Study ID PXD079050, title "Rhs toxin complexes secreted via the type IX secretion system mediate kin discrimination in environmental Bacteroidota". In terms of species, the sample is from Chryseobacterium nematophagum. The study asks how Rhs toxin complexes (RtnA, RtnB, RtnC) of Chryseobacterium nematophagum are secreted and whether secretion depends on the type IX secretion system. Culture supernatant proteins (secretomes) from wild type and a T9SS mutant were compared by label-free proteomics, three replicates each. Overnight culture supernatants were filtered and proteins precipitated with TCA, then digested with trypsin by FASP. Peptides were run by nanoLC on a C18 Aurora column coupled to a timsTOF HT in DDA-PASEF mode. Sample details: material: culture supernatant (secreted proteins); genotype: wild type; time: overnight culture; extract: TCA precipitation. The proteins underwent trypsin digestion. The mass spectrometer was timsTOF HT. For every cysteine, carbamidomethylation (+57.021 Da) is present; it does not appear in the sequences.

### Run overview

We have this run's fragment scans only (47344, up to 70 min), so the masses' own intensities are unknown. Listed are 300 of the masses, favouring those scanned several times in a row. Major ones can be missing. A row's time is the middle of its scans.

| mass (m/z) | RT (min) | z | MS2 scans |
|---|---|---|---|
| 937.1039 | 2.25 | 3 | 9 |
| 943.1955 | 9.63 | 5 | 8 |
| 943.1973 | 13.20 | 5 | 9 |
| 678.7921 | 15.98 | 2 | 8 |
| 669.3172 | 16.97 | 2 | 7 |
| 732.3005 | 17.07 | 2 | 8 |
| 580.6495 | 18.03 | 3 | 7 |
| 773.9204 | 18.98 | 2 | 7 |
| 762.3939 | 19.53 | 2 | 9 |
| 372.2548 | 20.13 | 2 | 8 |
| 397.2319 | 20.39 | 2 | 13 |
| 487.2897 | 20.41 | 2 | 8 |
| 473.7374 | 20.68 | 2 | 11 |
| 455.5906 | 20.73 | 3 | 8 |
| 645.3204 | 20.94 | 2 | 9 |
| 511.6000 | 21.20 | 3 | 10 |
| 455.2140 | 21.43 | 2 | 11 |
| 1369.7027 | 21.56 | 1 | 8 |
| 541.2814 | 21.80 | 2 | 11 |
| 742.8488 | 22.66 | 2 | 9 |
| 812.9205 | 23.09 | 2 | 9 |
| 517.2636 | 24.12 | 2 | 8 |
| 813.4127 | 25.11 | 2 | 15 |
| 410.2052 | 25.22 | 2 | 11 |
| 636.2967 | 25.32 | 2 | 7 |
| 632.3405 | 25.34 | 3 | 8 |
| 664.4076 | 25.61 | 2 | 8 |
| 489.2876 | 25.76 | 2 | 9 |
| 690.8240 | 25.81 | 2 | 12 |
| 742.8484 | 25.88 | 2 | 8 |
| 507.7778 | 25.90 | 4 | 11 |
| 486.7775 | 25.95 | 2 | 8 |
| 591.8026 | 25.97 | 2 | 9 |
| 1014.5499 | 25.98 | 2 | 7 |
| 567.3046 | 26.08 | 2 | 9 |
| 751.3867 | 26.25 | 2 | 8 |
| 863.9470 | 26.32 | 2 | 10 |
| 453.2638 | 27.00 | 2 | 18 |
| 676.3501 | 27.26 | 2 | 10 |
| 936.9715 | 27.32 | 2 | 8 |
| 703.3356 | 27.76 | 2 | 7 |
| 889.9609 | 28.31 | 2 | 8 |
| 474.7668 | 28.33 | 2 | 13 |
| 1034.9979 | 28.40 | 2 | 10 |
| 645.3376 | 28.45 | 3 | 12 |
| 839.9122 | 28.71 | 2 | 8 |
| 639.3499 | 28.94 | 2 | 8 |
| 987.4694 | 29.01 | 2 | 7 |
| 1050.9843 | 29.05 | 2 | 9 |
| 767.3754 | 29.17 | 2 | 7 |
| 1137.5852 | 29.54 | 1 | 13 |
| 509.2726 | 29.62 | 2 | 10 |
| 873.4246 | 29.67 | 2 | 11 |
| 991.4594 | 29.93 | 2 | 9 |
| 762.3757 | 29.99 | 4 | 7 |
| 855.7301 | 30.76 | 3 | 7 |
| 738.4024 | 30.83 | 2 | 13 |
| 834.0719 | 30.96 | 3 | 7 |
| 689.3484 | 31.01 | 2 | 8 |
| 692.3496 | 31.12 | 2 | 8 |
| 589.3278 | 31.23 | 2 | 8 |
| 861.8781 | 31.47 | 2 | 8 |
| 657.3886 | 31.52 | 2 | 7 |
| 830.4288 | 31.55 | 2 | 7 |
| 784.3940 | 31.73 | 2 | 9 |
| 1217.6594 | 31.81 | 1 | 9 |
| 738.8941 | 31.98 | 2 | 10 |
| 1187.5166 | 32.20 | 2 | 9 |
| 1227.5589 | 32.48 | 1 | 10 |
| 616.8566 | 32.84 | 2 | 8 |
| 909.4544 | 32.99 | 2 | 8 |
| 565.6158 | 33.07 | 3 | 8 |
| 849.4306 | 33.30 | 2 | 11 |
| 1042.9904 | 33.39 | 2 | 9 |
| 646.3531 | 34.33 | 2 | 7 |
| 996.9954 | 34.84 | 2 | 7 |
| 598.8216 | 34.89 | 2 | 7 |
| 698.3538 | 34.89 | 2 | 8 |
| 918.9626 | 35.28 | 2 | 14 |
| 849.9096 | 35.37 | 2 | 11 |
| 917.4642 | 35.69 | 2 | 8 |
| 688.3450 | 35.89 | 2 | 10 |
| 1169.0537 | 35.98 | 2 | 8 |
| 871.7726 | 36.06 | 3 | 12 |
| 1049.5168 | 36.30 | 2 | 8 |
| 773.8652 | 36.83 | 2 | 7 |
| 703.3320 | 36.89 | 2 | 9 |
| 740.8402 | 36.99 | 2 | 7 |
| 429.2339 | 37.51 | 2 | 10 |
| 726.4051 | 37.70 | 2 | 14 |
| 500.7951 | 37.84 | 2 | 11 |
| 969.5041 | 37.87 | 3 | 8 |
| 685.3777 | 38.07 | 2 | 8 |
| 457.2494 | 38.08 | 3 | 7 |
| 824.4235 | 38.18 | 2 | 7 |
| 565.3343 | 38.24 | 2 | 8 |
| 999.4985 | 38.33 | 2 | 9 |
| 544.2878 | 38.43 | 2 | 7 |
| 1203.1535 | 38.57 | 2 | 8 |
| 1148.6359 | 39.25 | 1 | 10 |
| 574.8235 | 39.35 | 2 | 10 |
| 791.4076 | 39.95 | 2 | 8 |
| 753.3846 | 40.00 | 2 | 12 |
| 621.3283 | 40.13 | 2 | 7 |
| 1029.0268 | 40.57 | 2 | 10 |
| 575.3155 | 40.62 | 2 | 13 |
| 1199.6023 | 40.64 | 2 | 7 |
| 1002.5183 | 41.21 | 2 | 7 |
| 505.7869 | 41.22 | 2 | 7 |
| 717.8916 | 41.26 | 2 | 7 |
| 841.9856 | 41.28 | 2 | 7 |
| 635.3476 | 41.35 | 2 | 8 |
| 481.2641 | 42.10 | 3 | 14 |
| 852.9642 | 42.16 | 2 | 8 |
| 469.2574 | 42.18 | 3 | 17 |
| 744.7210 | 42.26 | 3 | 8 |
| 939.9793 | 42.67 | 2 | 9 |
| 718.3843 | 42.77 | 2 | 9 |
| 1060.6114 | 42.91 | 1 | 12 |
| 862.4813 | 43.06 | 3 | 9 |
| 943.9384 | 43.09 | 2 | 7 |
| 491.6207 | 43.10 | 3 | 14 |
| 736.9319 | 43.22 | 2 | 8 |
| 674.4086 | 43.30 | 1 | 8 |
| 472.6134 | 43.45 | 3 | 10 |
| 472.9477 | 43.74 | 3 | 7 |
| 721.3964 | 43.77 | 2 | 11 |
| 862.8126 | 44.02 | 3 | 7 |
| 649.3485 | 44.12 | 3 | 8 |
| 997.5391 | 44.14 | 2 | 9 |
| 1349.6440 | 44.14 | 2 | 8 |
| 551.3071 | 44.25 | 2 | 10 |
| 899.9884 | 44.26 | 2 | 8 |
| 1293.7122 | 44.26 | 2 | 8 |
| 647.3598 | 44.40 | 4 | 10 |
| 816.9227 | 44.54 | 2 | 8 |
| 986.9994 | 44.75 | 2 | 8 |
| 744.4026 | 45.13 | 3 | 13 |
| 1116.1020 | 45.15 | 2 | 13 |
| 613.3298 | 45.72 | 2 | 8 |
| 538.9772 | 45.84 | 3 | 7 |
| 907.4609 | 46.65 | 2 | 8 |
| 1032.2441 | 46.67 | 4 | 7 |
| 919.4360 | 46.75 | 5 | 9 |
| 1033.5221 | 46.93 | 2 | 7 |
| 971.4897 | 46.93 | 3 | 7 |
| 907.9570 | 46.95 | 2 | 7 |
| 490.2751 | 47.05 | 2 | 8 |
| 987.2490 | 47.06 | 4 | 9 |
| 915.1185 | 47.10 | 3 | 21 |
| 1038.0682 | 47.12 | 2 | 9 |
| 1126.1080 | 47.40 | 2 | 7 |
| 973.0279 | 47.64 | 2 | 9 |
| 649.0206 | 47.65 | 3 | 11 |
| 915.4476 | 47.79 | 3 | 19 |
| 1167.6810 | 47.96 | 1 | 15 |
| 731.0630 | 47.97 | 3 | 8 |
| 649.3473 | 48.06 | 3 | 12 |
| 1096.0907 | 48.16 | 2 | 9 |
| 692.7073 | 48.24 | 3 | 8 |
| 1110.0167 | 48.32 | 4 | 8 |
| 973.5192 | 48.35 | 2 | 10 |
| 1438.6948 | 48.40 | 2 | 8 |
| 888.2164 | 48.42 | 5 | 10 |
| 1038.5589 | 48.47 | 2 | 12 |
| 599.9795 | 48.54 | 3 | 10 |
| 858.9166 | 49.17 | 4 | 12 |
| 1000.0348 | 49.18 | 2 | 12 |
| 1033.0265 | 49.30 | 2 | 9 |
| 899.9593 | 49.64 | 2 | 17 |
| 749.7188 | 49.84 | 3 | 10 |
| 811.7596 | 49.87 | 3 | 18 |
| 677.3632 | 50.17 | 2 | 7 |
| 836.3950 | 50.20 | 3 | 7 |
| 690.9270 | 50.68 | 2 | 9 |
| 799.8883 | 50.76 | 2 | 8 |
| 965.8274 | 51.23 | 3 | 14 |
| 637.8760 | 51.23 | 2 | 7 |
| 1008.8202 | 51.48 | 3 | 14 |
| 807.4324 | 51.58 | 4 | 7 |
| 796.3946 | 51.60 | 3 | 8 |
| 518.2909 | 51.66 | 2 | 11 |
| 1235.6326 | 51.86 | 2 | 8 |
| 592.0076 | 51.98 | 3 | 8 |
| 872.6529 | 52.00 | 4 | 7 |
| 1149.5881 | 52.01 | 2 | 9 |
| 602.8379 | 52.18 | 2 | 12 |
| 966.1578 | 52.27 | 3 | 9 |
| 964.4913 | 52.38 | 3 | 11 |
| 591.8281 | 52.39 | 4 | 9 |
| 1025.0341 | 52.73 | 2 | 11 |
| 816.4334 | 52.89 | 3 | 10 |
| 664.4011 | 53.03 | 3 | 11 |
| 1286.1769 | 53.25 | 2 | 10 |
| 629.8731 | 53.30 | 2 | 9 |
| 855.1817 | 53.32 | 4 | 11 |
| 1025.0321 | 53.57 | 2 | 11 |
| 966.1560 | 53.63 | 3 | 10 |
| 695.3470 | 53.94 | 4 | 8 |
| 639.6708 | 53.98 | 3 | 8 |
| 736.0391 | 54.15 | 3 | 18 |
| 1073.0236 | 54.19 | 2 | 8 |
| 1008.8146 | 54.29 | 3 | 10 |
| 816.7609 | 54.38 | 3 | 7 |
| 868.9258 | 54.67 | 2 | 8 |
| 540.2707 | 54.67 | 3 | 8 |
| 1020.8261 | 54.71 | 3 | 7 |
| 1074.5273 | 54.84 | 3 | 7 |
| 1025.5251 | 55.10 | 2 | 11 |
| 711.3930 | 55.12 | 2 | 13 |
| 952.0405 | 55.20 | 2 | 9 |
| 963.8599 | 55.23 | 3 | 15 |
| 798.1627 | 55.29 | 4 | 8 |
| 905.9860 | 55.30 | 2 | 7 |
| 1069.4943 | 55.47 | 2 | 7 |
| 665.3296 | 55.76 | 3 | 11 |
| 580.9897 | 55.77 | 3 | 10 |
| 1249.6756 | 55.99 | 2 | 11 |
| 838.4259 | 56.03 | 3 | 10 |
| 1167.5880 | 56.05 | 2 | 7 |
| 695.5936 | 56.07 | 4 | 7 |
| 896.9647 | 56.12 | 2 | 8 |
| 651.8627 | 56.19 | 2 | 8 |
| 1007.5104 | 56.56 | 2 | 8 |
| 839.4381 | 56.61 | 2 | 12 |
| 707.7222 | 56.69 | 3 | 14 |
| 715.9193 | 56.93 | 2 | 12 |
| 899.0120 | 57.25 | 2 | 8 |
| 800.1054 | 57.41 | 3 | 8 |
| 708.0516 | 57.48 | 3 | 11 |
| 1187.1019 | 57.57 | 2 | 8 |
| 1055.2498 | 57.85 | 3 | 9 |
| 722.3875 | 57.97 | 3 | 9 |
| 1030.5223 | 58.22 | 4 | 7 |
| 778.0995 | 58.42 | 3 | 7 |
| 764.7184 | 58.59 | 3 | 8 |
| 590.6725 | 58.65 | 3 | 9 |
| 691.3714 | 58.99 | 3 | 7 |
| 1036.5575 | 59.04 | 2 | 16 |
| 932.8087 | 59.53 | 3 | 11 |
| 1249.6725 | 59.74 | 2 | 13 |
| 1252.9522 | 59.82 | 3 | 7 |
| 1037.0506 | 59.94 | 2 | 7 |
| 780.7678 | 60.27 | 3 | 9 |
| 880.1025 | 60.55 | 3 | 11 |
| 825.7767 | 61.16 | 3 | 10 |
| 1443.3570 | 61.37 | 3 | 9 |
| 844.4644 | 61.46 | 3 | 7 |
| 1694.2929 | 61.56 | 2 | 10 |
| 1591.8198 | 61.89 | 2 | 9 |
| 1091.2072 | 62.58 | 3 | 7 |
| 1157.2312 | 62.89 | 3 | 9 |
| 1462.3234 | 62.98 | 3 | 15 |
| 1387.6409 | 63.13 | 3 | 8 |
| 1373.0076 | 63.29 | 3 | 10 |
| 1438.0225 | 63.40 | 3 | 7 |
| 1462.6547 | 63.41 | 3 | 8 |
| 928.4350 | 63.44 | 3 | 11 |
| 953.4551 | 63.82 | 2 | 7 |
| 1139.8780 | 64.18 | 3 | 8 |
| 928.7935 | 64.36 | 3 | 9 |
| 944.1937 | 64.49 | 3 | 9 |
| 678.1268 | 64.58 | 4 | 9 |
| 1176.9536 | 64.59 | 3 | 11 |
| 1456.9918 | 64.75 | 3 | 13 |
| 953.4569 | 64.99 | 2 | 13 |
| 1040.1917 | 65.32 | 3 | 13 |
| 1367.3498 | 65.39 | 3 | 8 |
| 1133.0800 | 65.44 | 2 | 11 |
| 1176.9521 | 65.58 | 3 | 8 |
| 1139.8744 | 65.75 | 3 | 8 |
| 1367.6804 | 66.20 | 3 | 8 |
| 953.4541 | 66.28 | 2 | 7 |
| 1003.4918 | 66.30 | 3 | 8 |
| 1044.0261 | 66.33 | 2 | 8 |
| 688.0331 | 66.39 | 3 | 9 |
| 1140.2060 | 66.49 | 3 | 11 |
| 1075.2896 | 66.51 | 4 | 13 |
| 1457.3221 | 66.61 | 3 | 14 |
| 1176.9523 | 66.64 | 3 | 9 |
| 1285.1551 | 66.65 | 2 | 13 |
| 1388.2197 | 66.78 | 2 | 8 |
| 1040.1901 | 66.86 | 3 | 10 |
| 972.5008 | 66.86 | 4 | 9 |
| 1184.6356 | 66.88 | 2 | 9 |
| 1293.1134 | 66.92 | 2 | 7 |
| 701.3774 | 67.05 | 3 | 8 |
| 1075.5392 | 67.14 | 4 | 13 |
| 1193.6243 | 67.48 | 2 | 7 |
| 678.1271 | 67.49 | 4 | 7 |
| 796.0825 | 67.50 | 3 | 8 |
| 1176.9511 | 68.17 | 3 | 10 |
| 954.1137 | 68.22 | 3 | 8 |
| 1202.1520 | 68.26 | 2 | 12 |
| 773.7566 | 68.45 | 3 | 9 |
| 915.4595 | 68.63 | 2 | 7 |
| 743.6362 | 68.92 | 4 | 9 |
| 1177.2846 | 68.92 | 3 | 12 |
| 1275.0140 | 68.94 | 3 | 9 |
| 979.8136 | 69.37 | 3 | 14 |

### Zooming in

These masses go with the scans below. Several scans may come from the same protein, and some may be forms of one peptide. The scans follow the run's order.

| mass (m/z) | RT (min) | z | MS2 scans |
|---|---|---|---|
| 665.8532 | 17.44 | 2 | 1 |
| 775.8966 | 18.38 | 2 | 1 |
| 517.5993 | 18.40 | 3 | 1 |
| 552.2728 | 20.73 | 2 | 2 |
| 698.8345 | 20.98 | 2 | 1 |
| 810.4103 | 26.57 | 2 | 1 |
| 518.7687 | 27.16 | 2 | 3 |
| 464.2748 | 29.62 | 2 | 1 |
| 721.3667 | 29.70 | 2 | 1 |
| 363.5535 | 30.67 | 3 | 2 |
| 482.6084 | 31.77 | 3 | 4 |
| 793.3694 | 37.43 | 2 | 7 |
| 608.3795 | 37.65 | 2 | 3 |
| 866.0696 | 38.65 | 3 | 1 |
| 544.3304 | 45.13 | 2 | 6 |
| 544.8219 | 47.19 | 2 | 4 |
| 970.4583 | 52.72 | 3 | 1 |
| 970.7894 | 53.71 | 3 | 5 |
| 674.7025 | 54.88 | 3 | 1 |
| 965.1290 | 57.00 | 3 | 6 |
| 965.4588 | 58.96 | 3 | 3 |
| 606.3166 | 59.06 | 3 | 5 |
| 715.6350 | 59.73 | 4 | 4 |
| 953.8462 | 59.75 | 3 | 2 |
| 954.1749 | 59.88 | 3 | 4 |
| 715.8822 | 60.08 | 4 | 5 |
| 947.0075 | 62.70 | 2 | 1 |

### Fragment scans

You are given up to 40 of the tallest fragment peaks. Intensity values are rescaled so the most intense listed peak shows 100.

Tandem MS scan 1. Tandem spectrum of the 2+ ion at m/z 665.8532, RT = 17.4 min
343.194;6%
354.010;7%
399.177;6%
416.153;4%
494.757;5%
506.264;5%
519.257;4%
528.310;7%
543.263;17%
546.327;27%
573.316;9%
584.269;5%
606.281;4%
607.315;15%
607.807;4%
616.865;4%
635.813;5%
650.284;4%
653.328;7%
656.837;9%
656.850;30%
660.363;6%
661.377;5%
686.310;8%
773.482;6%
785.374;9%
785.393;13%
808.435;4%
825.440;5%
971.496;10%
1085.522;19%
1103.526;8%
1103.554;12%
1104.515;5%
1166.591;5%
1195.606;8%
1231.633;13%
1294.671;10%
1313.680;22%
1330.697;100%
What each peak is: 343.194 b3, 494.757 y8²⁺, 506.264 b4, 543.263 y9-H2O²⁺, 546.327 y5-H2O, 607.315 y10-H2O²⁺, 607.807 y10-NH3²⁺, 653.328 b5, 656.850 precursor-H2O²⁺, 660.363 y6-H2O, 808.435 y7-NH3, 825.440 y7, 971.496 y8-NH3, 1085.522 y9-H2O, 1103.526 y9, 1166.591 b10-H2O, 1231.633 y10, 1330.697 precursor
Likeliest peptide: VKDYFNTSTKK
Reliability: 0.99
Other candidates: -

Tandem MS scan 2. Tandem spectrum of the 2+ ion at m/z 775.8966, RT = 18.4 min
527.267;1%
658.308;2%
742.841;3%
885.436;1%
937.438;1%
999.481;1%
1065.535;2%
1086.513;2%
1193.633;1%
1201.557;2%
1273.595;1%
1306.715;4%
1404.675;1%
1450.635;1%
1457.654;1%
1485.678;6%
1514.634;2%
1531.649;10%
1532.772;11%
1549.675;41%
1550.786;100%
What each peak is: 937.438 y8, 1065.535 y9, 1193.633 y10, 1306.715 y11, 1404.675 b12, 1550.786 precursor
Likeliest peptide: EDLKKDNTNQFAK
Reliability: 0.90
Other candidates: -
Probable second peptide in the scan: M[Oxidation]EANSNLNMNHTR, 2+, precursor 774.34. Ions: 527.267 y4, 658.308 y5, 885.436 y7, 999.481 y8, 1086.513 y9

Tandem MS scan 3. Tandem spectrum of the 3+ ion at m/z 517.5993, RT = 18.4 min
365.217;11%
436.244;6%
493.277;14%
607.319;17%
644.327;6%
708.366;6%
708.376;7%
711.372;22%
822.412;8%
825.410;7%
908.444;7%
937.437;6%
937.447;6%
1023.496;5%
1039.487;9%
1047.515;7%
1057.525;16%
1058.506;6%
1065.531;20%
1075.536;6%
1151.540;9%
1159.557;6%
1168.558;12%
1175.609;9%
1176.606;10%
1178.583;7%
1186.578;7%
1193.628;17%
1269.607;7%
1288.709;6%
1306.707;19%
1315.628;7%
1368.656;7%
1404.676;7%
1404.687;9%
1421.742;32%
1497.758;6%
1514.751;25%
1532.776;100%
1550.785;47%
The same neutral mass as scan 2, in a different charge state and at about the same time. The peaks in common include that scan's b12, y8, y9, y10 and y11.
What each peak is: 365.217 y3, 436.244 y11³⁺, 493.277 y4, 607.319 y5, 708.366 y6, 711.372 y12²⁺, 822.412 y7, 825.410 b7-H2O, 937.437 y8, 1047.515 y9-H2O, 1058.506 b9, 1065.531 y9, 1168.558 b10-H2O, 1175.609 y10-H2O, 1176.606 y10-NH3, 1186.578 b10, 1193.628 y10, 1288.709 y11-H2O, 1306.707 y11, 1315.628 b11-H2O, 1404.676 b12, 1421.742 y12, 1550.785 precursor
Likeliest peptide: EDLKKDNTNQFAK
Reliability: 0.99
Other candidates: -

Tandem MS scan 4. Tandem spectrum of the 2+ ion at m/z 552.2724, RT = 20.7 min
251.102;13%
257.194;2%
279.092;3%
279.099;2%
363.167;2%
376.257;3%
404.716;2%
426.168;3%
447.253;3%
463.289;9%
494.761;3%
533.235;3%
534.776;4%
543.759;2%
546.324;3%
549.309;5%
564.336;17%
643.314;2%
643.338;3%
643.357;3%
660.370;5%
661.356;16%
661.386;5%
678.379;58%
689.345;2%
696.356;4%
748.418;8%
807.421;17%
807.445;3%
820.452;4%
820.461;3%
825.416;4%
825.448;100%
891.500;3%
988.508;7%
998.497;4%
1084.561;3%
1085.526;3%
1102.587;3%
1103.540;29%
Against scan 1, this peptide measures about 227.16 Da lighter. Shared peaks include scan 1's y7 and y8²⁺. Moved by the same mass: that scan's b4 to 279.099 (b2 here), b5 to 426.168 (b3 here).
What each peak is: 251.102 a2, 279.099 b2, 363.167 int(FNT), 376.257 y3, 404.716 y7-NH3²⁺, 426.168 b3, 463.289 y4, 494.761 y8²⁺, 543.759 precursor-NH3²⁺, 546.324 y5-H2O, 564.336 y5, 660.370 y6-H2O, 661.356 y6-NH3, 678.379 y6, 807.445 y7-H2O, 825.448 y7, 988.508 y8, 1103.540 precursor
Likeliest peptide: DYFNTSTKK
Reliability: 0.99
Other candidates: -

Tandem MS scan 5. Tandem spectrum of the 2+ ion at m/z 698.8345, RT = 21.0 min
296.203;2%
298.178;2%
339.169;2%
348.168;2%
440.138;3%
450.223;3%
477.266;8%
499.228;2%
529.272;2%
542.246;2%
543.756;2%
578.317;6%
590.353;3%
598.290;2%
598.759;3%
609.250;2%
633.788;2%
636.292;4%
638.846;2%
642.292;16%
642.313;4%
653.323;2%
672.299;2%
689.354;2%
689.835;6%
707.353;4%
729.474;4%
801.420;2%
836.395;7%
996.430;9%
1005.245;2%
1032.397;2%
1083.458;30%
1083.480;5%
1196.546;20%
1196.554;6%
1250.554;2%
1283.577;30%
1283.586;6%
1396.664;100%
What each peak is: 477.266 y4, 578.317 y5, 642.292 y11²⁺, 672.299 b6-H2O, 689.835 precursor-H2O²⁺, 707.353 y6, 836.395 y7, 996.430 y8, 1083.458 y9, 1196.546 y10, 1250.554 b11, 1283.577 y11, 1396.664 precursor
Likeliest peptide: ISLSCEETDSKK
Reliability: 0.99
Other candidates: -

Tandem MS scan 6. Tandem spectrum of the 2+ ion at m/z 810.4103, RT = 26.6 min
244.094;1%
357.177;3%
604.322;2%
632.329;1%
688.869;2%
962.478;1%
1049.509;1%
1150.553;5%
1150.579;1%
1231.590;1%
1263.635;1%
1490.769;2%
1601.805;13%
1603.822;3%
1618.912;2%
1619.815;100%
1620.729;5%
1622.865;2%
What each peak is: 244.094 b2, 357.177 b3, 604.322 y5, 632.329 y11²⁺, 688.869 y12²⁺, 962.478 y8, 1049.509 y9, 1150.553 y10, 1231.590 b11, 1263.635 y11, 1490.769 y13, 1619.815 precursor
Likeliest peptide: ENLITSDKDTNLEK
Reliability: 0.90
Other candidates: -

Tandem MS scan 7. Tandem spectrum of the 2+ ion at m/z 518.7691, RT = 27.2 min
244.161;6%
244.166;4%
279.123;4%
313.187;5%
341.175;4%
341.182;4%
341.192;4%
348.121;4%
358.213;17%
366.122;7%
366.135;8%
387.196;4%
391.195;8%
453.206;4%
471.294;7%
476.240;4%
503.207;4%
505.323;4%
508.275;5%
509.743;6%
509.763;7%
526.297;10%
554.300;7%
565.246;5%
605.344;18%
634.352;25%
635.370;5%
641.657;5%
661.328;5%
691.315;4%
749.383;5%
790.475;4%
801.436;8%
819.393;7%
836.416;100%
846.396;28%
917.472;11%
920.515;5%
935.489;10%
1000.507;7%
What each peak is: 244.166 y2, 341.182 y3-NH3, 358.213 y3, 471.294 y4, 509.763 precursor-H2O²⁺, 634.352 y5, 661.328 b6-H2O, 749.383 y6, 819.393 y7-NH3, 836.416 y7, 917.472 y8-H2O, 935.489 y8
Likeliest peptide: TVSDYINPK
Reliability: 0.99
Other candidates: -

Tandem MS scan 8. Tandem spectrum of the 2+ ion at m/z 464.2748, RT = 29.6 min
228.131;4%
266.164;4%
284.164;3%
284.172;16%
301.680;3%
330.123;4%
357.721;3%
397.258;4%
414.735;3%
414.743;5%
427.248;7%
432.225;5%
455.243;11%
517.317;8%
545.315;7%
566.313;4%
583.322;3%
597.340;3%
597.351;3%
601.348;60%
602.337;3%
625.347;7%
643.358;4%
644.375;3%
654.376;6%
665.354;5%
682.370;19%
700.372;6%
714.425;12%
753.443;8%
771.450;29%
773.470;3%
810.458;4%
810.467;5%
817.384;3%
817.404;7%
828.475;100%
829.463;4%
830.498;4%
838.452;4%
What each peak is: 266.164 y2-H2O, 284.172 y2, 357.721 y6²⁺, 397.258 y3, 414.743 y8²⁺, 455.243 int(GFIH), 601.348 y5, 644.375 b7, 714.425 y6, 771.450 y7, 828.475 y8
Likeliest peptide: VGGLGFIHK
Reliability: 0.99
Other candidates: -

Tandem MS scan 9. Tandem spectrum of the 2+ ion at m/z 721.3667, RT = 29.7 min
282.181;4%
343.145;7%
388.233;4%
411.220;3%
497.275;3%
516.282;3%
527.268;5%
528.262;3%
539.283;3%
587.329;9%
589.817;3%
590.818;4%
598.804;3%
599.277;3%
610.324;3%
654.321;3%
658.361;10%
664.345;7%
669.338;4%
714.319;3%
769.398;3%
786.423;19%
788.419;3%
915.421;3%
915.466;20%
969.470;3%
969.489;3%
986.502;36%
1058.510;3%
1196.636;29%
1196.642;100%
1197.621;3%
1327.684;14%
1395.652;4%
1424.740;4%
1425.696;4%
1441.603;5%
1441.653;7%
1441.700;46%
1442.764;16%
What each peak is: 282.181 int(PIA), 343.145 b3, 388.233 y3, 516.282 y4, 527.268 b5, 539.283 int(PIAEQ), 587.329 y5, 589.817 y11-H2O²⁺, 610.324 int(PIAEQA), 658.361 y6, 664.345 y12²⁺, 769.398 y7-NH3, 786.423 y7, 915.466 y8, 969.470 y9-NH3, 986.502 y9, 1196.636 y11, 1327.684 y12
Likeliest peptide: NMPIAEQAAQVNR
Reliability: 0.99
Other candidates: -

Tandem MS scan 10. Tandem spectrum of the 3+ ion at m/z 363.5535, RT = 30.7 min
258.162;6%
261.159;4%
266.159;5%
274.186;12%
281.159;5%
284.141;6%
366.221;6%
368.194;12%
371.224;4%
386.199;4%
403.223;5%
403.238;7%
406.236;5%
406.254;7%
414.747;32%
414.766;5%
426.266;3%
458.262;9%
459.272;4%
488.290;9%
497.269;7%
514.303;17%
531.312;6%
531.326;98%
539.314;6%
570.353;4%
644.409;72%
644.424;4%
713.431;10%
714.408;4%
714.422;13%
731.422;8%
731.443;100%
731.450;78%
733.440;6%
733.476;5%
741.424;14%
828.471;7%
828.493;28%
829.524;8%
What each peak is: 261.159 b2, 274.186 y2, 366.221 y6²⁺, 386.199 y3-NH3, 403.223 y3, 406.236 y7-NH3²⁺, 414.747 y7²⁺, 458.262 int(SIKE), 488.290 y8²⁺, 514.303 y4-NH3, 531.326 y4, 644.409 y5, 713.431 y6-H2O, 714.408 y6-NH3, 731.443 y6, 828.493 y7
Likeliest peptide: IFPSIKEVR
Reliability: 0.99
Other candidates: -

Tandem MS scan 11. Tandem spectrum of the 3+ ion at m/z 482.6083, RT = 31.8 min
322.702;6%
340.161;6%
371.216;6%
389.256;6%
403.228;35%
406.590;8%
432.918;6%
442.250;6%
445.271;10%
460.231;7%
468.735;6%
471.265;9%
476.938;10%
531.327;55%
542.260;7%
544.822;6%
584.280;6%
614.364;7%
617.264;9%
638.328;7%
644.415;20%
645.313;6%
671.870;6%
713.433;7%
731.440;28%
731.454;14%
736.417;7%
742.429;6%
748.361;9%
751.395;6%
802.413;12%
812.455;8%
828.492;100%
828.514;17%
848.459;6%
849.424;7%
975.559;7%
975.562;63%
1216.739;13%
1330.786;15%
Against scan 10, the neutral mass is about 357.16 Da heavier. Shared peaks include that scan's y3, y4, y5, y6 and y7.
What each peak is: 340.161 b3-H2O, 389.256 int(KIF), 403.228 y3, 471.265 b4, 476.938 precursor-NH3³⁺, 531.327 y4, 544.822 y9²⁺, 644.415 y5, 713.433 y6-H2O, 731.440 y6, 802.413 b7, 828.492 y7, 975.562 y8, 1216.739 y10, 1330.786 y11
Likeliest peptide: DNKIFPSIKEVR
Reliability: 0.99
Other candidates: -

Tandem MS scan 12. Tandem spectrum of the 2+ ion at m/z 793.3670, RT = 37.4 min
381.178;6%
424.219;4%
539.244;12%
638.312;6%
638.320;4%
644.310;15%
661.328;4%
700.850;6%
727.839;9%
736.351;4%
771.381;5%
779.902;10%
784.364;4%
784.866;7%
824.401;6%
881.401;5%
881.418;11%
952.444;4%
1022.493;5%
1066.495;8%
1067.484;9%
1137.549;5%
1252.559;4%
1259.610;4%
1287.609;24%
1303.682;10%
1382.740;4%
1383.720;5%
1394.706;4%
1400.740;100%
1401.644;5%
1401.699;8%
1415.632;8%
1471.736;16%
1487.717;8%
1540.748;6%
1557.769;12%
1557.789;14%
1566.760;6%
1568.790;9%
What each peak is: 424.219 y3, 539.244 y4, 638.312 y5, 784.364 precursor-H2O²⁺, 784.866 precursor-NH3²⁺, 824.401 y6, 881.418 y7, 952.444 y8, 1066.495 y9, 1137.549 y10, 1252.559 y11, 1415.632 y12
Likeliest peptide: IGYN[Deamidated]ANAGWVDNYK
Reliability: 0.95
Other candidates: -

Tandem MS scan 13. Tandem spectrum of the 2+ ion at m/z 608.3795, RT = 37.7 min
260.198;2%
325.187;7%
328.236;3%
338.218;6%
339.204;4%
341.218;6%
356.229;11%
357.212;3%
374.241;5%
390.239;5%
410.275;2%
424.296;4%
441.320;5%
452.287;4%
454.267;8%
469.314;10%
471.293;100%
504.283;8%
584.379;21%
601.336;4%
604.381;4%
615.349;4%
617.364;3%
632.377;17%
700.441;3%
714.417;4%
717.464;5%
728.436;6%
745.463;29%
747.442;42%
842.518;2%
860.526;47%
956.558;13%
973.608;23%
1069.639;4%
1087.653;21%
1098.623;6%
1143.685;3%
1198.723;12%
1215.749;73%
What each peak is: 260.198 y2, 325.187 int(IPN), 328.236 a3, 338.218 b3-H2O, 339.204 b3-NH3, 341.218 int(NIL), 356.229 b3, 357.212 y3-NH3, 374.241 y3, 390.239 int(ILY), 441.320 a4, 452.287 b4-NH3, 454.267 y4-NH3, 469.314 b4, 471.293 y4, 504.283 int(NILY), 584.379 y5, 604.381 a5, 615.349 b5-NH3, 632.377 b5, 717.464 a6, 728.436 b6-NH3, 745.463 b6, 747.442 y6, 842.518 b7, 860.526 y7, 956.558 b8, 973.608 y8, 1069.639 b9, 1087.653 y9, 1215.749 precursor
Likeliest peptide: KNILYIPNIK
Reliability: 0.99
Other candidates: -

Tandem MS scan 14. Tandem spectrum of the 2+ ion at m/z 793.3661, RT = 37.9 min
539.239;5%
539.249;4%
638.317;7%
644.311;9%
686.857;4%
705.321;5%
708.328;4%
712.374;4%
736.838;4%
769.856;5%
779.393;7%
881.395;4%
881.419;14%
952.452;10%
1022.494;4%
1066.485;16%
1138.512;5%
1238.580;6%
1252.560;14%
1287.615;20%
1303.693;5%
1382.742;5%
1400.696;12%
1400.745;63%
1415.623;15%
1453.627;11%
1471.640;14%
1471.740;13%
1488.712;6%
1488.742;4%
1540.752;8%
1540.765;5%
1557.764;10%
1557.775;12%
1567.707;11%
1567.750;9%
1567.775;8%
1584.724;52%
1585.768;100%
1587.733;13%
Same precursor as scan 12 and at about the same time. Recurring here: that scan's y4, y5, y7, y8, y9, y11 and y12.
What each peak is: 539.249 y4, 638.317 y5, 705.321 b7, 708.328 y12²⁺, 736.838 y13²⁺, 881.419 y7, 952.452 y8, 1066.485 y9, 1252.560 y11, 1415.623 y12
Likeliest peptide: IGYN[Deamidated]ANAGWVDNYK
Reliability: 0.70
Other candidates: IGYNAN[Deamidated]AGWVDNYK (confidence 0.15)

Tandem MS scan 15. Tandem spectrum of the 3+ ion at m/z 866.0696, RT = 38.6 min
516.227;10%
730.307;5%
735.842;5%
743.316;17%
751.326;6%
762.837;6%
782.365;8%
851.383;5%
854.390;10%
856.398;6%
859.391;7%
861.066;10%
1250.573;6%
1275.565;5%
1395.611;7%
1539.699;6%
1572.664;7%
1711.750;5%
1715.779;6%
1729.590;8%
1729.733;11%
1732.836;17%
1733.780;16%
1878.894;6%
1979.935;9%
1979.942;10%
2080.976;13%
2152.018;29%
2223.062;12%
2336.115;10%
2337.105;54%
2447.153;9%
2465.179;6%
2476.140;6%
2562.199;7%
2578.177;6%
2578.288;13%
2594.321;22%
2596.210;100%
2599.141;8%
What each peak is: 516.227 b5, 1250.573 y10, 1732.836 y14-NH3, 1878.894 y15, 1979.935 y16, 2080.976 y17, 2152.018 y18, 2223.062 y19, 2337.105 y20, 2447.153 y21-H2O, 2465.179 y21, 2596.210 precursor
Likeliest peptide: MQNAATTEELKEAFEDHQFQTK
Reliability: 0.90
Other candidates: -

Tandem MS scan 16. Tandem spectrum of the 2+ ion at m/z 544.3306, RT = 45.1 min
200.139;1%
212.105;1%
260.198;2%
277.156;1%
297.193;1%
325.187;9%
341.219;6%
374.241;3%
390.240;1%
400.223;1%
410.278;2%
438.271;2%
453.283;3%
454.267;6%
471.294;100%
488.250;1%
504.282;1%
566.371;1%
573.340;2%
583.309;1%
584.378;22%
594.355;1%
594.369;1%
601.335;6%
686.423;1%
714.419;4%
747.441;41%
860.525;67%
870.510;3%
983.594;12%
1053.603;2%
Relative to scan 13, this peptide measures about 128.10 Da lighter. Recurring here: that scan's y2, y3, y4, y5, y6 and y7. Moved by the same mass: scan 13's b4 to 341.219 (b3 here), b5 to 504.282 (b4 here), b7 to 714.419 (b6 here).
What each peak is: 200.139 a2, 212.105 int(PN), 260.198 y2, 277.156 int(LY), 325.187 int(IPN), 341.219 b3, 374.241 y3, 390.240 int(ILY), 438.271 int(IPNI), 453.283 y4-H2O, 454.267 y4-NH3, 471.294 y4, 488.250 int(YIPN), 504.282 b4, 584.378 y5, 686.423 a6, 714.419 b6, 747.441 y6, 860.525 y7
Likeliest peptide: NILYIPNIK
Reliability: 0.99
Other candidates: -

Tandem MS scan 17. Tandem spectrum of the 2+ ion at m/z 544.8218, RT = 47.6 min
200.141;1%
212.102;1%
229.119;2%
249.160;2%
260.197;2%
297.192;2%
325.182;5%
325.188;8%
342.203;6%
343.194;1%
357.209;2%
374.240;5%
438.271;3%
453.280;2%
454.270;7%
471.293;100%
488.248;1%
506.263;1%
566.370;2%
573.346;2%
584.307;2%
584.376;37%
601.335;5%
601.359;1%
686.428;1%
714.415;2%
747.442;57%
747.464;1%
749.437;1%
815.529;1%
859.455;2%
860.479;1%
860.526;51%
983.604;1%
Against scan 16, this peptide measures about 0.98 Da heavier. Recurring here: scan 16's y2, y3, y4, y5, y6 and y7. Moved by the same mass: scan 16's b3 to 342.203.
What each peak is: 212.102 int(PN), 229.119 b2, 260.197 y2, 325.188 int(IPN), 342.203 b3, 374.240 y3, 438.271 int(IPNI), 453.280 y4-H2O, 454.270 y4-NH3, 471.293 y4, 488.248 int(YIPN), 584.376 y5, 747.442 y6, 860.526 y7
Likeliest peptide: N[Deamidated]ILYIPNIK
Reliability: 0.90
Other candidates: -

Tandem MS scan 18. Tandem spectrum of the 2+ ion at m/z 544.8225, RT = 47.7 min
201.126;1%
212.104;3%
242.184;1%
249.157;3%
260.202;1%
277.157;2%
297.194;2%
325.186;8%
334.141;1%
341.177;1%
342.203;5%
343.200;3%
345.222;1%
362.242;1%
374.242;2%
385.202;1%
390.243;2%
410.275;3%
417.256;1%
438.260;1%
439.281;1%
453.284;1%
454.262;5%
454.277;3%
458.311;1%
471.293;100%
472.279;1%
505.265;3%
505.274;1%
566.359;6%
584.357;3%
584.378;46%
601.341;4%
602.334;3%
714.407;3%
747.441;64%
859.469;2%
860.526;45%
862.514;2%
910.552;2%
Same precursor as scan 17 and at about the same time. Recurring here: that scan's b3, y3, y4, y5, y6 and y7.
What each peak is: 201.126 a2, 212.104 int(PN), 277.157 int(LY), 325.186 int(IPN), 342.203 b3, 374.242 y3, 453.284 y4-H2O, 454.262 y4-NH3, 471.293 y4, 505.265 b4, 584.378 y5, 747.441 y6, 860.526 y7
Likeliest peptide: N[Deamidated]ILYIPNIK
Reliability: 0.98
Other candidates: -

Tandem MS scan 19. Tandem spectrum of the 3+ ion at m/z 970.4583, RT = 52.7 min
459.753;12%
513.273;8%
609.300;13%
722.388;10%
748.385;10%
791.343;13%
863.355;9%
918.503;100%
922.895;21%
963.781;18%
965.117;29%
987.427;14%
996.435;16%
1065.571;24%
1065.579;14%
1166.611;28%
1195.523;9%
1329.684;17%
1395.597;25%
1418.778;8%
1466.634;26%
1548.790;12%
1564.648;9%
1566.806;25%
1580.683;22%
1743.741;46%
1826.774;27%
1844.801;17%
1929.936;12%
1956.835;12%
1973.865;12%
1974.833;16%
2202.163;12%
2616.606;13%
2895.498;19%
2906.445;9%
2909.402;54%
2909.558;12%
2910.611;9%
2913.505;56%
What each peak is: 459.753 y8²⁺, 513.273 b5, 609.300 y5, 722.388 y6, 918.503 y8, 922.895 b16²⁺, 987.427 b17-H2O²⁺, 996.435 b17²⁺, 1065.571 y9, 1166.611 y10, 1195.523 b10, 1329.684 y11, 1395.597 b12, 1466.634 b13, 1580.683 b14, 1743.741 b15, 1826.774 b16-H2O, 1844.801 b16, 1973.865 b17-H2O, 1974.833 b17-NH3
Likeliest peptide: KNNGVCIM[Oxidation]DFAEANYTFPVINSNFK
Reliability: 0.90
Other candidates: -

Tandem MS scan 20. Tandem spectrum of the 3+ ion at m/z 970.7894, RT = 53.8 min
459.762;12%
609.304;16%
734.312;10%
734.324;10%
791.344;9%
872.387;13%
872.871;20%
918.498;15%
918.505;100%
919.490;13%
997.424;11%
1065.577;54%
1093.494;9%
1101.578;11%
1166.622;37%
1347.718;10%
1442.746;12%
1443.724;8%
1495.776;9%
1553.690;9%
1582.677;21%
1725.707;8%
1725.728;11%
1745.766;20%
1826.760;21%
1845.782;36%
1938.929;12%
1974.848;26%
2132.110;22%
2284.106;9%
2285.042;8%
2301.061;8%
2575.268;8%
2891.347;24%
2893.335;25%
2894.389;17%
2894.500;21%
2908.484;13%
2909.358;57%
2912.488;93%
Against scan 19, this peptide measures about 0.99 Da heavier. Recurring here: that scan's y5, y8, y8²⁺, y9 and y10. Shifted by that mass: that scan's b16 to 1845.782.
What each peak is: 459.762 y8²⁺, 609.304 y5, 734.312 b13²⁺, 791.344 b14²⁺, 872.871 b15²⁺, 918.505 y8, 1065.577 y9, 1166.622 y10, 1443.724 y12, 1845.782 b16, 1974.848 b17-H2O, 2285.042 b20-NH3
Likeliest peptide: KNN[Deamidated]GVCIM[Oxidation]DFAEANYTFPVINSNFK
Reliability: 0.70
Other candidates: KN[Deamidated]NGVCIM[Oxidation]DFAEANYTFPVINSNFK (confidence 0.15)

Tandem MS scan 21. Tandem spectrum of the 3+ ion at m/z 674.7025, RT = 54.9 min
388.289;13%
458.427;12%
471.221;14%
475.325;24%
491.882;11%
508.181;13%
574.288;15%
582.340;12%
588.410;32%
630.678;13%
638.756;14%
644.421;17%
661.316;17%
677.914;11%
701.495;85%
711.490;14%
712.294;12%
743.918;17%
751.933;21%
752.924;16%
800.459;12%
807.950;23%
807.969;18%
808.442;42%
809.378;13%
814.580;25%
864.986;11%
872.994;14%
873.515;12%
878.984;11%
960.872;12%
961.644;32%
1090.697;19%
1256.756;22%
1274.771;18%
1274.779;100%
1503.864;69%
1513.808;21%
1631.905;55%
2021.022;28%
What each peak is: 388.289 y3, 471.221 int(LQNN[Deamidated]), 475.325 y4, 574.288 int(PSEFI), 588.410 y5, 701.495 y6, 743.918 y13-NH3²⁺, 807.950 y14-NH3²⁺, 814.580 y7, 872.994 y15²⁺, 961.644 y8, 1090.697 y9, 1256.756 y11-H2O, 1274.771 y11, 1503.864 y13, 1631.905 y14
Likeliest peptide: EFLQNN[Deamidated]PSEFILLSIKK picked at isotope +1
Reliability: 0.40
Other candidates: EFLQN[Deamidated]NPSEFILLSIKK picked at isotope +1 (confidence 0.35); EFLQN[Deamidated]N[Deamidated]PSEFILLSIKK (confidence 0.10)

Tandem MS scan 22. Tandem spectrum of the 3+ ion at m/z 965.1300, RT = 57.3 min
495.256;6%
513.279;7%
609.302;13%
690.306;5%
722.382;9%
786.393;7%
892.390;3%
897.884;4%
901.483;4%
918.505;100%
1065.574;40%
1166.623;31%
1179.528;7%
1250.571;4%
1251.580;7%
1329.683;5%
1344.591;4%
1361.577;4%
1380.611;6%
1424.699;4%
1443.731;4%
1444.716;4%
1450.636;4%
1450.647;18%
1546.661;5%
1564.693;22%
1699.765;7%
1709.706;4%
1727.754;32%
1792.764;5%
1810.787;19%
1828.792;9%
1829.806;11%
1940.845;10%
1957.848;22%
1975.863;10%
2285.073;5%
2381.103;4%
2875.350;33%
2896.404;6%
Relative to scan 19, the neutral mass is about 15.98 Da lighter. Recurring here: scan 19's b5, y5, y6, y8, y9, y10 and y11. Moved by the same mass: that scan's b10 to 1179.528, b13 to 1450.647, b14 to 1564.693, b15 to 1727.754, b16 to 1828.792.
What each peak is: 495.256 y4, 513.279 b5, 609.302 y5, 690.306 b12²⁺, 722.382 y6, 786.393 b7, 901.483 y8-NH3, 918.505 y8, 1065.574 y9, 1166.623 y10, 1179.528 b10, 1250.571 b11, 1329.683 y11, 1443.731 y12, 1450.647 b13, 1564.693 b14, 1699.765 a15, 1727.754 b15, 1810.787 b16-H2O, 1828.792 b16, 1829.806 b16 M+1, 1957.848 b17-H2O, 1975.863 b17, 2285.073 b20, 2381.103 y20
Likeliest peptide: KNNGVCIMDFAEANYTFPVINSNFK
Reliability: 0.99
Other candidates: -

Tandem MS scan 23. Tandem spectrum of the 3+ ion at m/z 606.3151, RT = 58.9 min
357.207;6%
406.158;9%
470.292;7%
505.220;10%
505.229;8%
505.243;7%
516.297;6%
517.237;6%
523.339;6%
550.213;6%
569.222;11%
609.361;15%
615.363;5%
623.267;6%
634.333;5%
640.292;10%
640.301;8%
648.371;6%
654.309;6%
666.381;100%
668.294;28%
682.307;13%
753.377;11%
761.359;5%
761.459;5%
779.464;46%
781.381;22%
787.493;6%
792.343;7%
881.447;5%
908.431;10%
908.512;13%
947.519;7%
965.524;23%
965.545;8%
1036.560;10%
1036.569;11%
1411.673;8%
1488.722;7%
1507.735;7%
What each peak is: 406.158 int(FEE), 505.229 b4, 569.222 int(FEEY), 609.361 y5, 640.301 a5, 648.371 y6-H2O, 666.381 y6, 668.294 b5, 753.377 a6, 761.459 y7-H2O, 779.464 y7, 781.381 b6, 908.512 y8, 947.519 y9-H2O, 965.524 y9, 1036.569 y10
Likeliest peptide: VFEEYLAGELGSLVYK
Reliability: 0.99
Other candidates: -

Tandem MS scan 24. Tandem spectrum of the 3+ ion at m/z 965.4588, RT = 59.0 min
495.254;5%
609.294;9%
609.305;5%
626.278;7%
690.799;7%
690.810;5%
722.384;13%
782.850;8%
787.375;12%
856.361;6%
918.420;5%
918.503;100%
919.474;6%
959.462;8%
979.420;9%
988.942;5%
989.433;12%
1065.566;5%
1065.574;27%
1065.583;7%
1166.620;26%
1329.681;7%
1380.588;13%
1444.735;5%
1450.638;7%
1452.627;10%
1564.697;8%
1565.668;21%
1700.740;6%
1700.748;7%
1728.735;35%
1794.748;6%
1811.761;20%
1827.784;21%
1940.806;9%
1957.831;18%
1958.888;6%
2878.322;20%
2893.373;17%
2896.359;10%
Compared with scan 22, this peptide measures about 0.99 Da heavier. Shared peaks include that scan's y4, y5, y6, y8, y9, y10 and y11. Shifted by that mass, divided by the ion's charge: that scan's b7 to 787.375, b12²⁺ to 690.799, b14 to 1565.668, b15 to 1728.735.
What each peak is: 495.254 y4, 609.294 y5, 626.278 b11²⁺, 690.799 b12²⁺, 722.384 y6, 787.375 b7, 856.361 b15-NH3²⁺, 918.420 b8, 918.503 y8, 1065.574 y9, 1166.620 y10, 1329.681 y11, 1380.588 b12, 1565.668 b14, 1700.740 a15, 1728.735 b15, 1811.761 b16-H2O
Likeliest peptide: KNN[Deamidated]GVCIMDFAEANYTFPVINSNFK
Reliability: 0.75
Other candidates: KN[Deamidated]NGVCIMDFAEANYTFPVINSNFK (confidence 0.15)

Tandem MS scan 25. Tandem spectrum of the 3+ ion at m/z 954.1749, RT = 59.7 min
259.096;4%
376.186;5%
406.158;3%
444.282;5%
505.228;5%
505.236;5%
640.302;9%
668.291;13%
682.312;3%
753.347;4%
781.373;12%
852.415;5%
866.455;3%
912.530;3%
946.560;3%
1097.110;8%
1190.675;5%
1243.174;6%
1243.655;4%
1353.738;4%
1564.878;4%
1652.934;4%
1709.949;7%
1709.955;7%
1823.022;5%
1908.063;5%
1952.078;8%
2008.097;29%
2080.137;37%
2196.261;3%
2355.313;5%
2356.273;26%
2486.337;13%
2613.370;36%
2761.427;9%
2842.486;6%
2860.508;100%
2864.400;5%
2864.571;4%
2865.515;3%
Relative to scan 23, this peptide measures about 1043.58 Da heavier. Recurring here: that scan's b4, b5 and b6. Shifted by that mass: scan 23's y5 to 1652.934 (y14 here), y6 to 1709.949 (y15 here), y7 to 1823.022 (y16 here), y8 to 1952.078 (y17 here), y10 to 2080.137 (y19 here).
What each peak is: 376.186 b3, 406.158 int(FEE), 444.282 y4, 505.228 b4, 668.291 b5, 781.373 b6, 852.415 b7, 1097.110 y20²⁺, 1190.675 y10, 1243.174 y22²⁺, 1353.738 y11, 1652.934 y14, 1709.949 y15, 1823.022 y16, 1952.078 y17, 2080.137 y19, 2356.273 y21, 2761.427 y24, 2860.508 precursor
Likeliest peptide: VFEEYLAGELGSLVYKDN[Deamidated]KIFPSIK
Reliability: 0.65
Other candidates: -

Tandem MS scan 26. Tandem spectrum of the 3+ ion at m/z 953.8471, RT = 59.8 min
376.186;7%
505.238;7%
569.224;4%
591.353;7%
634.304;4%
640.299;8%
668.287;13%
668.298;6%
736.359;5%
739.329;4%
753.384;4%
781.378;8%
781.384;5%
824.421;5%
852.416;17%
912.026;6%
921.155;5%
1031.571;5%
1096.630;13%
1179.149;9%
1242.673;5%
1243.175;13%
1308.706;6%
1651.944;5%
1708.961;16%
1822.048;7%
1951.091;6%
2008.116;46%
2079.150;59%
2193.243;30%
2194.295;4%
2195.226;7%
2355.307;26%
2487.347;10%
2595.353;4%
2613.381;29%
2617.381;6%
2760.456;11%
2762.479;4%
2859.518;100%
Against scan 23, the neutral mass is about 1042.60 Da heavier. Recurring here: that scan's b5 and b6. Moved by the same mass: that scan's y5 to 1651.944 (y14 here), y6 to 1708.961 (y15 here), y7 to 1822.048 (y16 here), y8 to 1951.091 (y17 here), y9 to 2008.116 (y18 here).
What each peak is: 376.186 b3, 569.224 int(FEEY), 591.353 y5, 640.299 a5, 668.298 b5, 753.384 a6, 781.378 b6, 824.421 a7, 852.416 b7, 1031.571 y19-NH3²⁺, 1096.630 y20²⁺, 1242.673 y22²⁺, 1243.175 y22²⁺ M+1, 1651.944 y14, 1708.961 y15, 1822.048 y16, 1951.091 y17, 2008.116 y18, 2079.150 y19, 2355.307 y21, 2595.353 y23-H2O, 2613.381 y23, 2760.456 y24, 2859.518 precursor
Likeliest peptide: VFEEYLAGELGSLVYKDNKIFPSIK
Reliability: 0.99
Other candidates: -

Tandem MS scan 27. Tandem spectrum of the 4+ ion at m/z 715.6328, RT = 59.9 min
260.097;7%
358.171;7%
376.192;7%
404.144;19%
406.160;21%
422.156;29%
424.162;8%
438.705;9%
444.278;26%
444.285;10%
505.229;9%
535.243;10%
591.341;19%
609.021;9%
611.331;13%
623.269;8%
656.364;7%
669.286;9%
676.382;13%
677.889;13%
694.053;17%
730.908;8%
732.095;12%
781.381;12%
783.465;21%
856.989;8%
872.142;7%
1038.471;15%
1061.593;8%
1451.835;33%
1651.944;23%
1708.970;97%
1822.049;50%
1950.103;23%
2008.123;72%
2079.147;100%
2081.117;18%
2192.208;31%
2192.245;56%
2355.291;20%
Same neutral mass as scan 26, at another charge and at about the same time. Recurring here: that scan's b6, y5, y14, y15, y16, y18, y19 and y21.
What each peak is: 358.171 b3-H2O, 376.192 b3, 404.144 int(EEY-H2O), 406.160 int(FEE), 422.156 int(EEY), 444.285 y4, 505.229 b4, 535.243 int(EEYL), 591.341 y5, 781.381 b6, 1038.471 b9, 1061.593 y9, 1451.835 y12, 1651.944 y14, 1708.970 y15, 1822.049 y16, 2008.123 y18, 2079.147 y19, 2192.245 y20, 2355.291 y21
Likeliest peptide: VFEEYLAGELGSLVYKDNKIFPSIK
Reliability: 0.99
Other candidates: -

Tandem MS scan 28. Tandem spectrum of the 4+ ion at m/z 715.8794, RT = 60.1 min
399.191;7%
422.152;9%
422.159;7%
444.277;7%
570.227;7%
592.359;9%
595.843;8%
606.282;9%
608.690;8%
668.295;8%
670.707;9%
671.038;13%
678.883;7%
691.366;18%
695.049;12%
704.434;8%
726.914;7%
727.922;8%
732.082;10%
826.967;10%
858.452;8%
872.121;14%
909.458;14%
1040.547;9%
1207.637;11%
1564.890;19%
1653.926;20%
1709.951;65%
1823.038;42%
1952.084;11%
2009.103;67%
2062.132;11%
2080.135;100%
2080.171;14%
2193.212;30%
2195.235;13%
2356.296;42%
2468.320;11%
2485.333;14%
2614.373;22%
Against scan 26, the neutral mass is about 0.97 Da heavier. Recurring here: that scan's b5. Shifted by that mass: that scan's y15 to 1709.951, y16 to 1823.038, y17 to 1952.084, y18 to 2009.103, y19 to 2080.135.
What each peak is: 422.159 int(EEY), 444.277 y4, 595.843 y10²⁺, 668.295 b5, 704.434 y6, 726.914 y12²⁺, 826.967 y14²⁺, 872.121 y23³⁺, 1709.951 y15, 1823.038 y16, 1952.084 y17, 2009.103 y18, 2062.132 y19-H2O, 2080.135 y19, 2193.212 y20, 2356.296 y21, 2468.320 y22-NH3, 2485.333 y22, 2614.373 y23
Likeliest peptide: VFEEYLAGELGSLVYKDN[Deamidated]KIFPSIK
Reliability: 0.95
Other candidates: -

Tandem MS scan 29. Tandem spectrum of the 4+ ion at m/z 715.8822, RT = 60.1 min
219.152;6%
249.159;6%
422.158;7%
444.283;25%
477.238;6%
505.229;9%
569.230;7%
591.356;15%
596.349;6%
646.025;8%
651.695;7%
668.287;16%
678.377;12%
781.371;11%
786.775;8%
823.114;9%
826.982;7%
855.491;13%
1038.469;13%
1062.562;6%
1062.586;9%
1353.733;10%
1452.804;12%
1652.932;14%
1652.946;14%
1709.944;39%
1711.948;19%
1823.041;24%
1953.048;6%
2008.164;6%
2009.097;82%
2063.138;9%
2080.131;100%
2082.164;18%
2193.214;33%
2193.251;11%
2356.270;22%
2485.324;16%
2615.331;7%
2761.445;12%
Same precursor as scan 28 and at about the same time. The peaks in common include that scan's y14²⁺, y15, y16, y18, y19, y20, y21 and y22.
What each peak is: 219.152 a2, 422.158 int(EEY), 444.283 y4, 477.238 a4, 505.229 b4, 591.356 y5, 668.287 b5, 781.371 b6, 826.982 y14²⁺, 855.491 y15²⁺, 1038.469 b9, 1062.586 y9, 1353.733 y11, 1452.804 y12, 1652.932 y14, 1709.944 y15, 1823.041 y16, 2009.097 y18, 2063.138 y19-NH3, 2080.131 y19, 2193.214 y20, 2356.270 y21, 2485.324 y22, 2761.445 y24
Likeliest peptide: VFEEYLAGELGSLVYKDN[Deamidated]KIFPSIK
Reliability: 0.90
Other candidates: -

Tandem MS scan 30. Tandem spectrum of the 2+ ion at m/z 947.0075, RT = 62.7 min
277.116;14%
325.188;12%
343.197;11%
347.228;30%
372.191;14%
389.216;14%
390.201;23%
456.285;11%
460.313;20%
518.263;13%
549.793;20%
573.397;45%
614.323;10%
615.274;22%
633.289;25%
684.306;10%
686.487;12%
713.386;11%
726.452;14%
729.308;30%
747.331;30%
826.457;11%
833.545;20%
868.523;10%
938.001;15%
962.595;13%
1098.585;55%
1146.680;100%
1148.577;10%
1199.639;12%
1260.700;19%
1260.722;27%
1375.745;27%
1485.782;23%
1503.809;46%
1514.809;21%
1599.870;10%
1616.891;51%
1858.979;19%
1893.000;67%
What each peak is: 277.116 b2, 347.228 y3, 372.191 b3-H2O, 389.216 int(FLQ), 390.201 b3, 460.313 y4, 518.263 b4, 573.397 y5, 615.274 b5-H2O, 633.289 b5, 686.487 y6, 747.331 b6, 833.545 y7, 938.001 precursor-H2O²⁺, 962.595 y8, 1146.680 y10, 1260.722 y11, 1375.745 y12, 1485.782 y13-H2O, 1503.809 y13, 1599.870 y14-NH3, 1616.891 y14, 1893.000 precursor
Likeliest peptide: EFLQN[Deamidated]NPSEFILLSIK
Reliability: 0.98
Other candidates: -

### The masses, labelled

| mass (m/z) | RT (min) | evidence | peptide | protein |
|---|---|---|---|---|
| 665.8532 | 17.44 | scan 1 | VKDYFNTSTKK | 1-phosphatidylinositol phosphodiesterase (A0A3M7LGE2) |
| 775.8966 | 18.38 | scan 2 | EDLKKDNTNQFAK | 1-phosphatidylinositol phosphodiesterase (A0A3M7LGE2) |
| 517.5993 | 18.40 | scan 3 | EDLKKDNTNQFAK | 1-phosphatidylinositol phosphodiesterase (A0A3M7LGE2) |
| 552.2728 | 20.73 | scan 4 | DYFNTSTKK | 1-phosphatidylinositol phosphodiesterase (A0A3M7LGE2) |
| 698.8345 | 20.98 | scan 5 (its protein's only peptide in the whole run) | ISLSCEETDSKK | Uncharacterized protein (A0A3M7L6T3) (rests on one peptide) |
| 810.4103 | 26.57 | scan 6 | ENLITSDKDTNLEK | guaB |
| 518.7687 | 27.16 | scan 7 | TVSDYINPK | 1-phosphatidylinositol phosphodiesterase (A0A3M7LGE2) |
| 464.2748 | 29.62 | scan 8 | VGGLGFIHK | guaB |
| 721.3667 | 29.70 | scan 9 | NMPIAEQAAQVNR | guaB |
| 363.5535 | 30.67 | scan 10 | IFPSIKEVR | 1-phosphatidylinositol phosphodiesterase (A0A3M7LGE2) |
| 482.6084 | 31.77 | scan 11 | DNKIFPSIKEVR | 1-phosphatidylinositol phosphodiesterase (A0A3M7LGE2) |
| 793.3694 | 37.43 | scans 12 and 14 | IGYN[Deamidated]ANAGWVDNYK | 1-phosphatidylinositol phosphodiesterase (A0A3M7LGE2) |
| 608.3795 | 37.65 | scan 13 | KNILYIPNIK | 1-phosphatidylinositol phosphodiesterase (A0A3M7LGE2) |
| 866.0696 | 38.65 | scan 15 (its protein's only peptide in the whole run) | MQNAATTEELKEAFEDHQFQTK | Ferritin-like domain-containing protein (A0A3M7LDP8) (rests on one peptide) |
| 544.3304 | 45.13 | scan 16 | NILYIPNIK | 1-phosphatidylinositol phosphodiesterase (A0A3M7LGE2) |
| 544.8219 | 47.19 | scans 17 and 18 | N[Deamidated]ILYIPNIK | 1-phosphatidylinositol phosphodiesterase (A0A3M7LGE2) |
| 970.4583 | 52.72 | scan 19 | KNNGVCIM[Oxidation]DFAEANYTFPVINSNFK | 1-phosphatidylinositol phosphodiesterase (A0A3M7LGE2) |
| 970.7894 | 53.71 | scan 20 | KNN[Deamidated]GVCIM[Oxidation]DFAEANYTFPVINSNFK (site uncertain) | 1-phosphatidylinositol phosphodiesterase (A0A3M7LGE2) |
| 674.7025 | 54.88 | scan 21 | EFLQNN[Deamidated]PSEFILLSIKK picked at isotope +1 (uncertain) | 1-phosphatidylinositol phosphodiesterase (A0A3M7LGE2) |
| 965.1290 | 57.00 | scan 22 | KNNGVCIMDFAEANYTFPVINSNFK | 1-phosphatidylinositol phosphodiesterase (A0A3M7LGE2) |
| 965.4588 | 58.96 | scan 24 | KNN[Deamidated]GVCIMDFAEANYTFPVINSNFK (site uncertain) | 1-phosphatidylinositol phosphodiesterase (A0A3M7LGE2) |
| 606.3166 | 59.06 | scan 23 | VFEEYLAGELGSLVYK | 1-phosphatidylinositol phosphodiesterase (A0A3M7LGE2) |
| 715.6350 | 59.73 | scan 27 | VFEEYLAGELGSLVYKDNKIFPSIK | 1-phosphatidylinositol phosphodiesterase (A0A3M7LGE2) |
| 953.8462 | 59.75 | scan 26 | VFEEYLAGELGSLVYKDNKIFPSIK | 1-phosphatidylinositol phosphodiesterase (A0A3M7LGE2) |
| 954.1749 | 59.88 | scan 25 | VFEEYLAGELGSLVYKDN[Deamidated]KIFPSIK (uncertain) | 1-phosphatidylinositol phosphodiesterase (A0A3M7LGE2), if the peptide is right |
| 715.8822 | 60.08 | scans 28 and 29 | VFEEYLAGELGSLVYKDN[Deamidated]KIFPSIK | 1-phosphatidylinositol phosphodiesterase (A0A3M7LGE2) |
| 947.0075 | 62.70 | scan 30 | EFLQN[Deamidated]NPSEFILLSIK | 1-phosphatidylinositol phosphodiesterase (A0A3M7LGE2) |

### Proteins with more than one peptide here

- Scans 1, 2, 3, 4, 7, 10, 11, 12, 13, 14, 16, 17, 18, 19, 20, 21, 22, 23, 24, 26, 27, 28, 29 and 30: 14 peptides of 1-phosphatidylinositol phosphodiesterase (D1632_04085, A0A3M7LGE2). These scans cover residues 137-194, 209-222 and 278-331 of its 331 residues. Scan 25 may belong here too.
- Scans 6, 8 and 9: 3 peptides of Inosine-5'-monophosphate dehydrogenase (guaB, A0A3M7TJC8). These scans cover residues 67-88 and 159-172 of its 486 residues.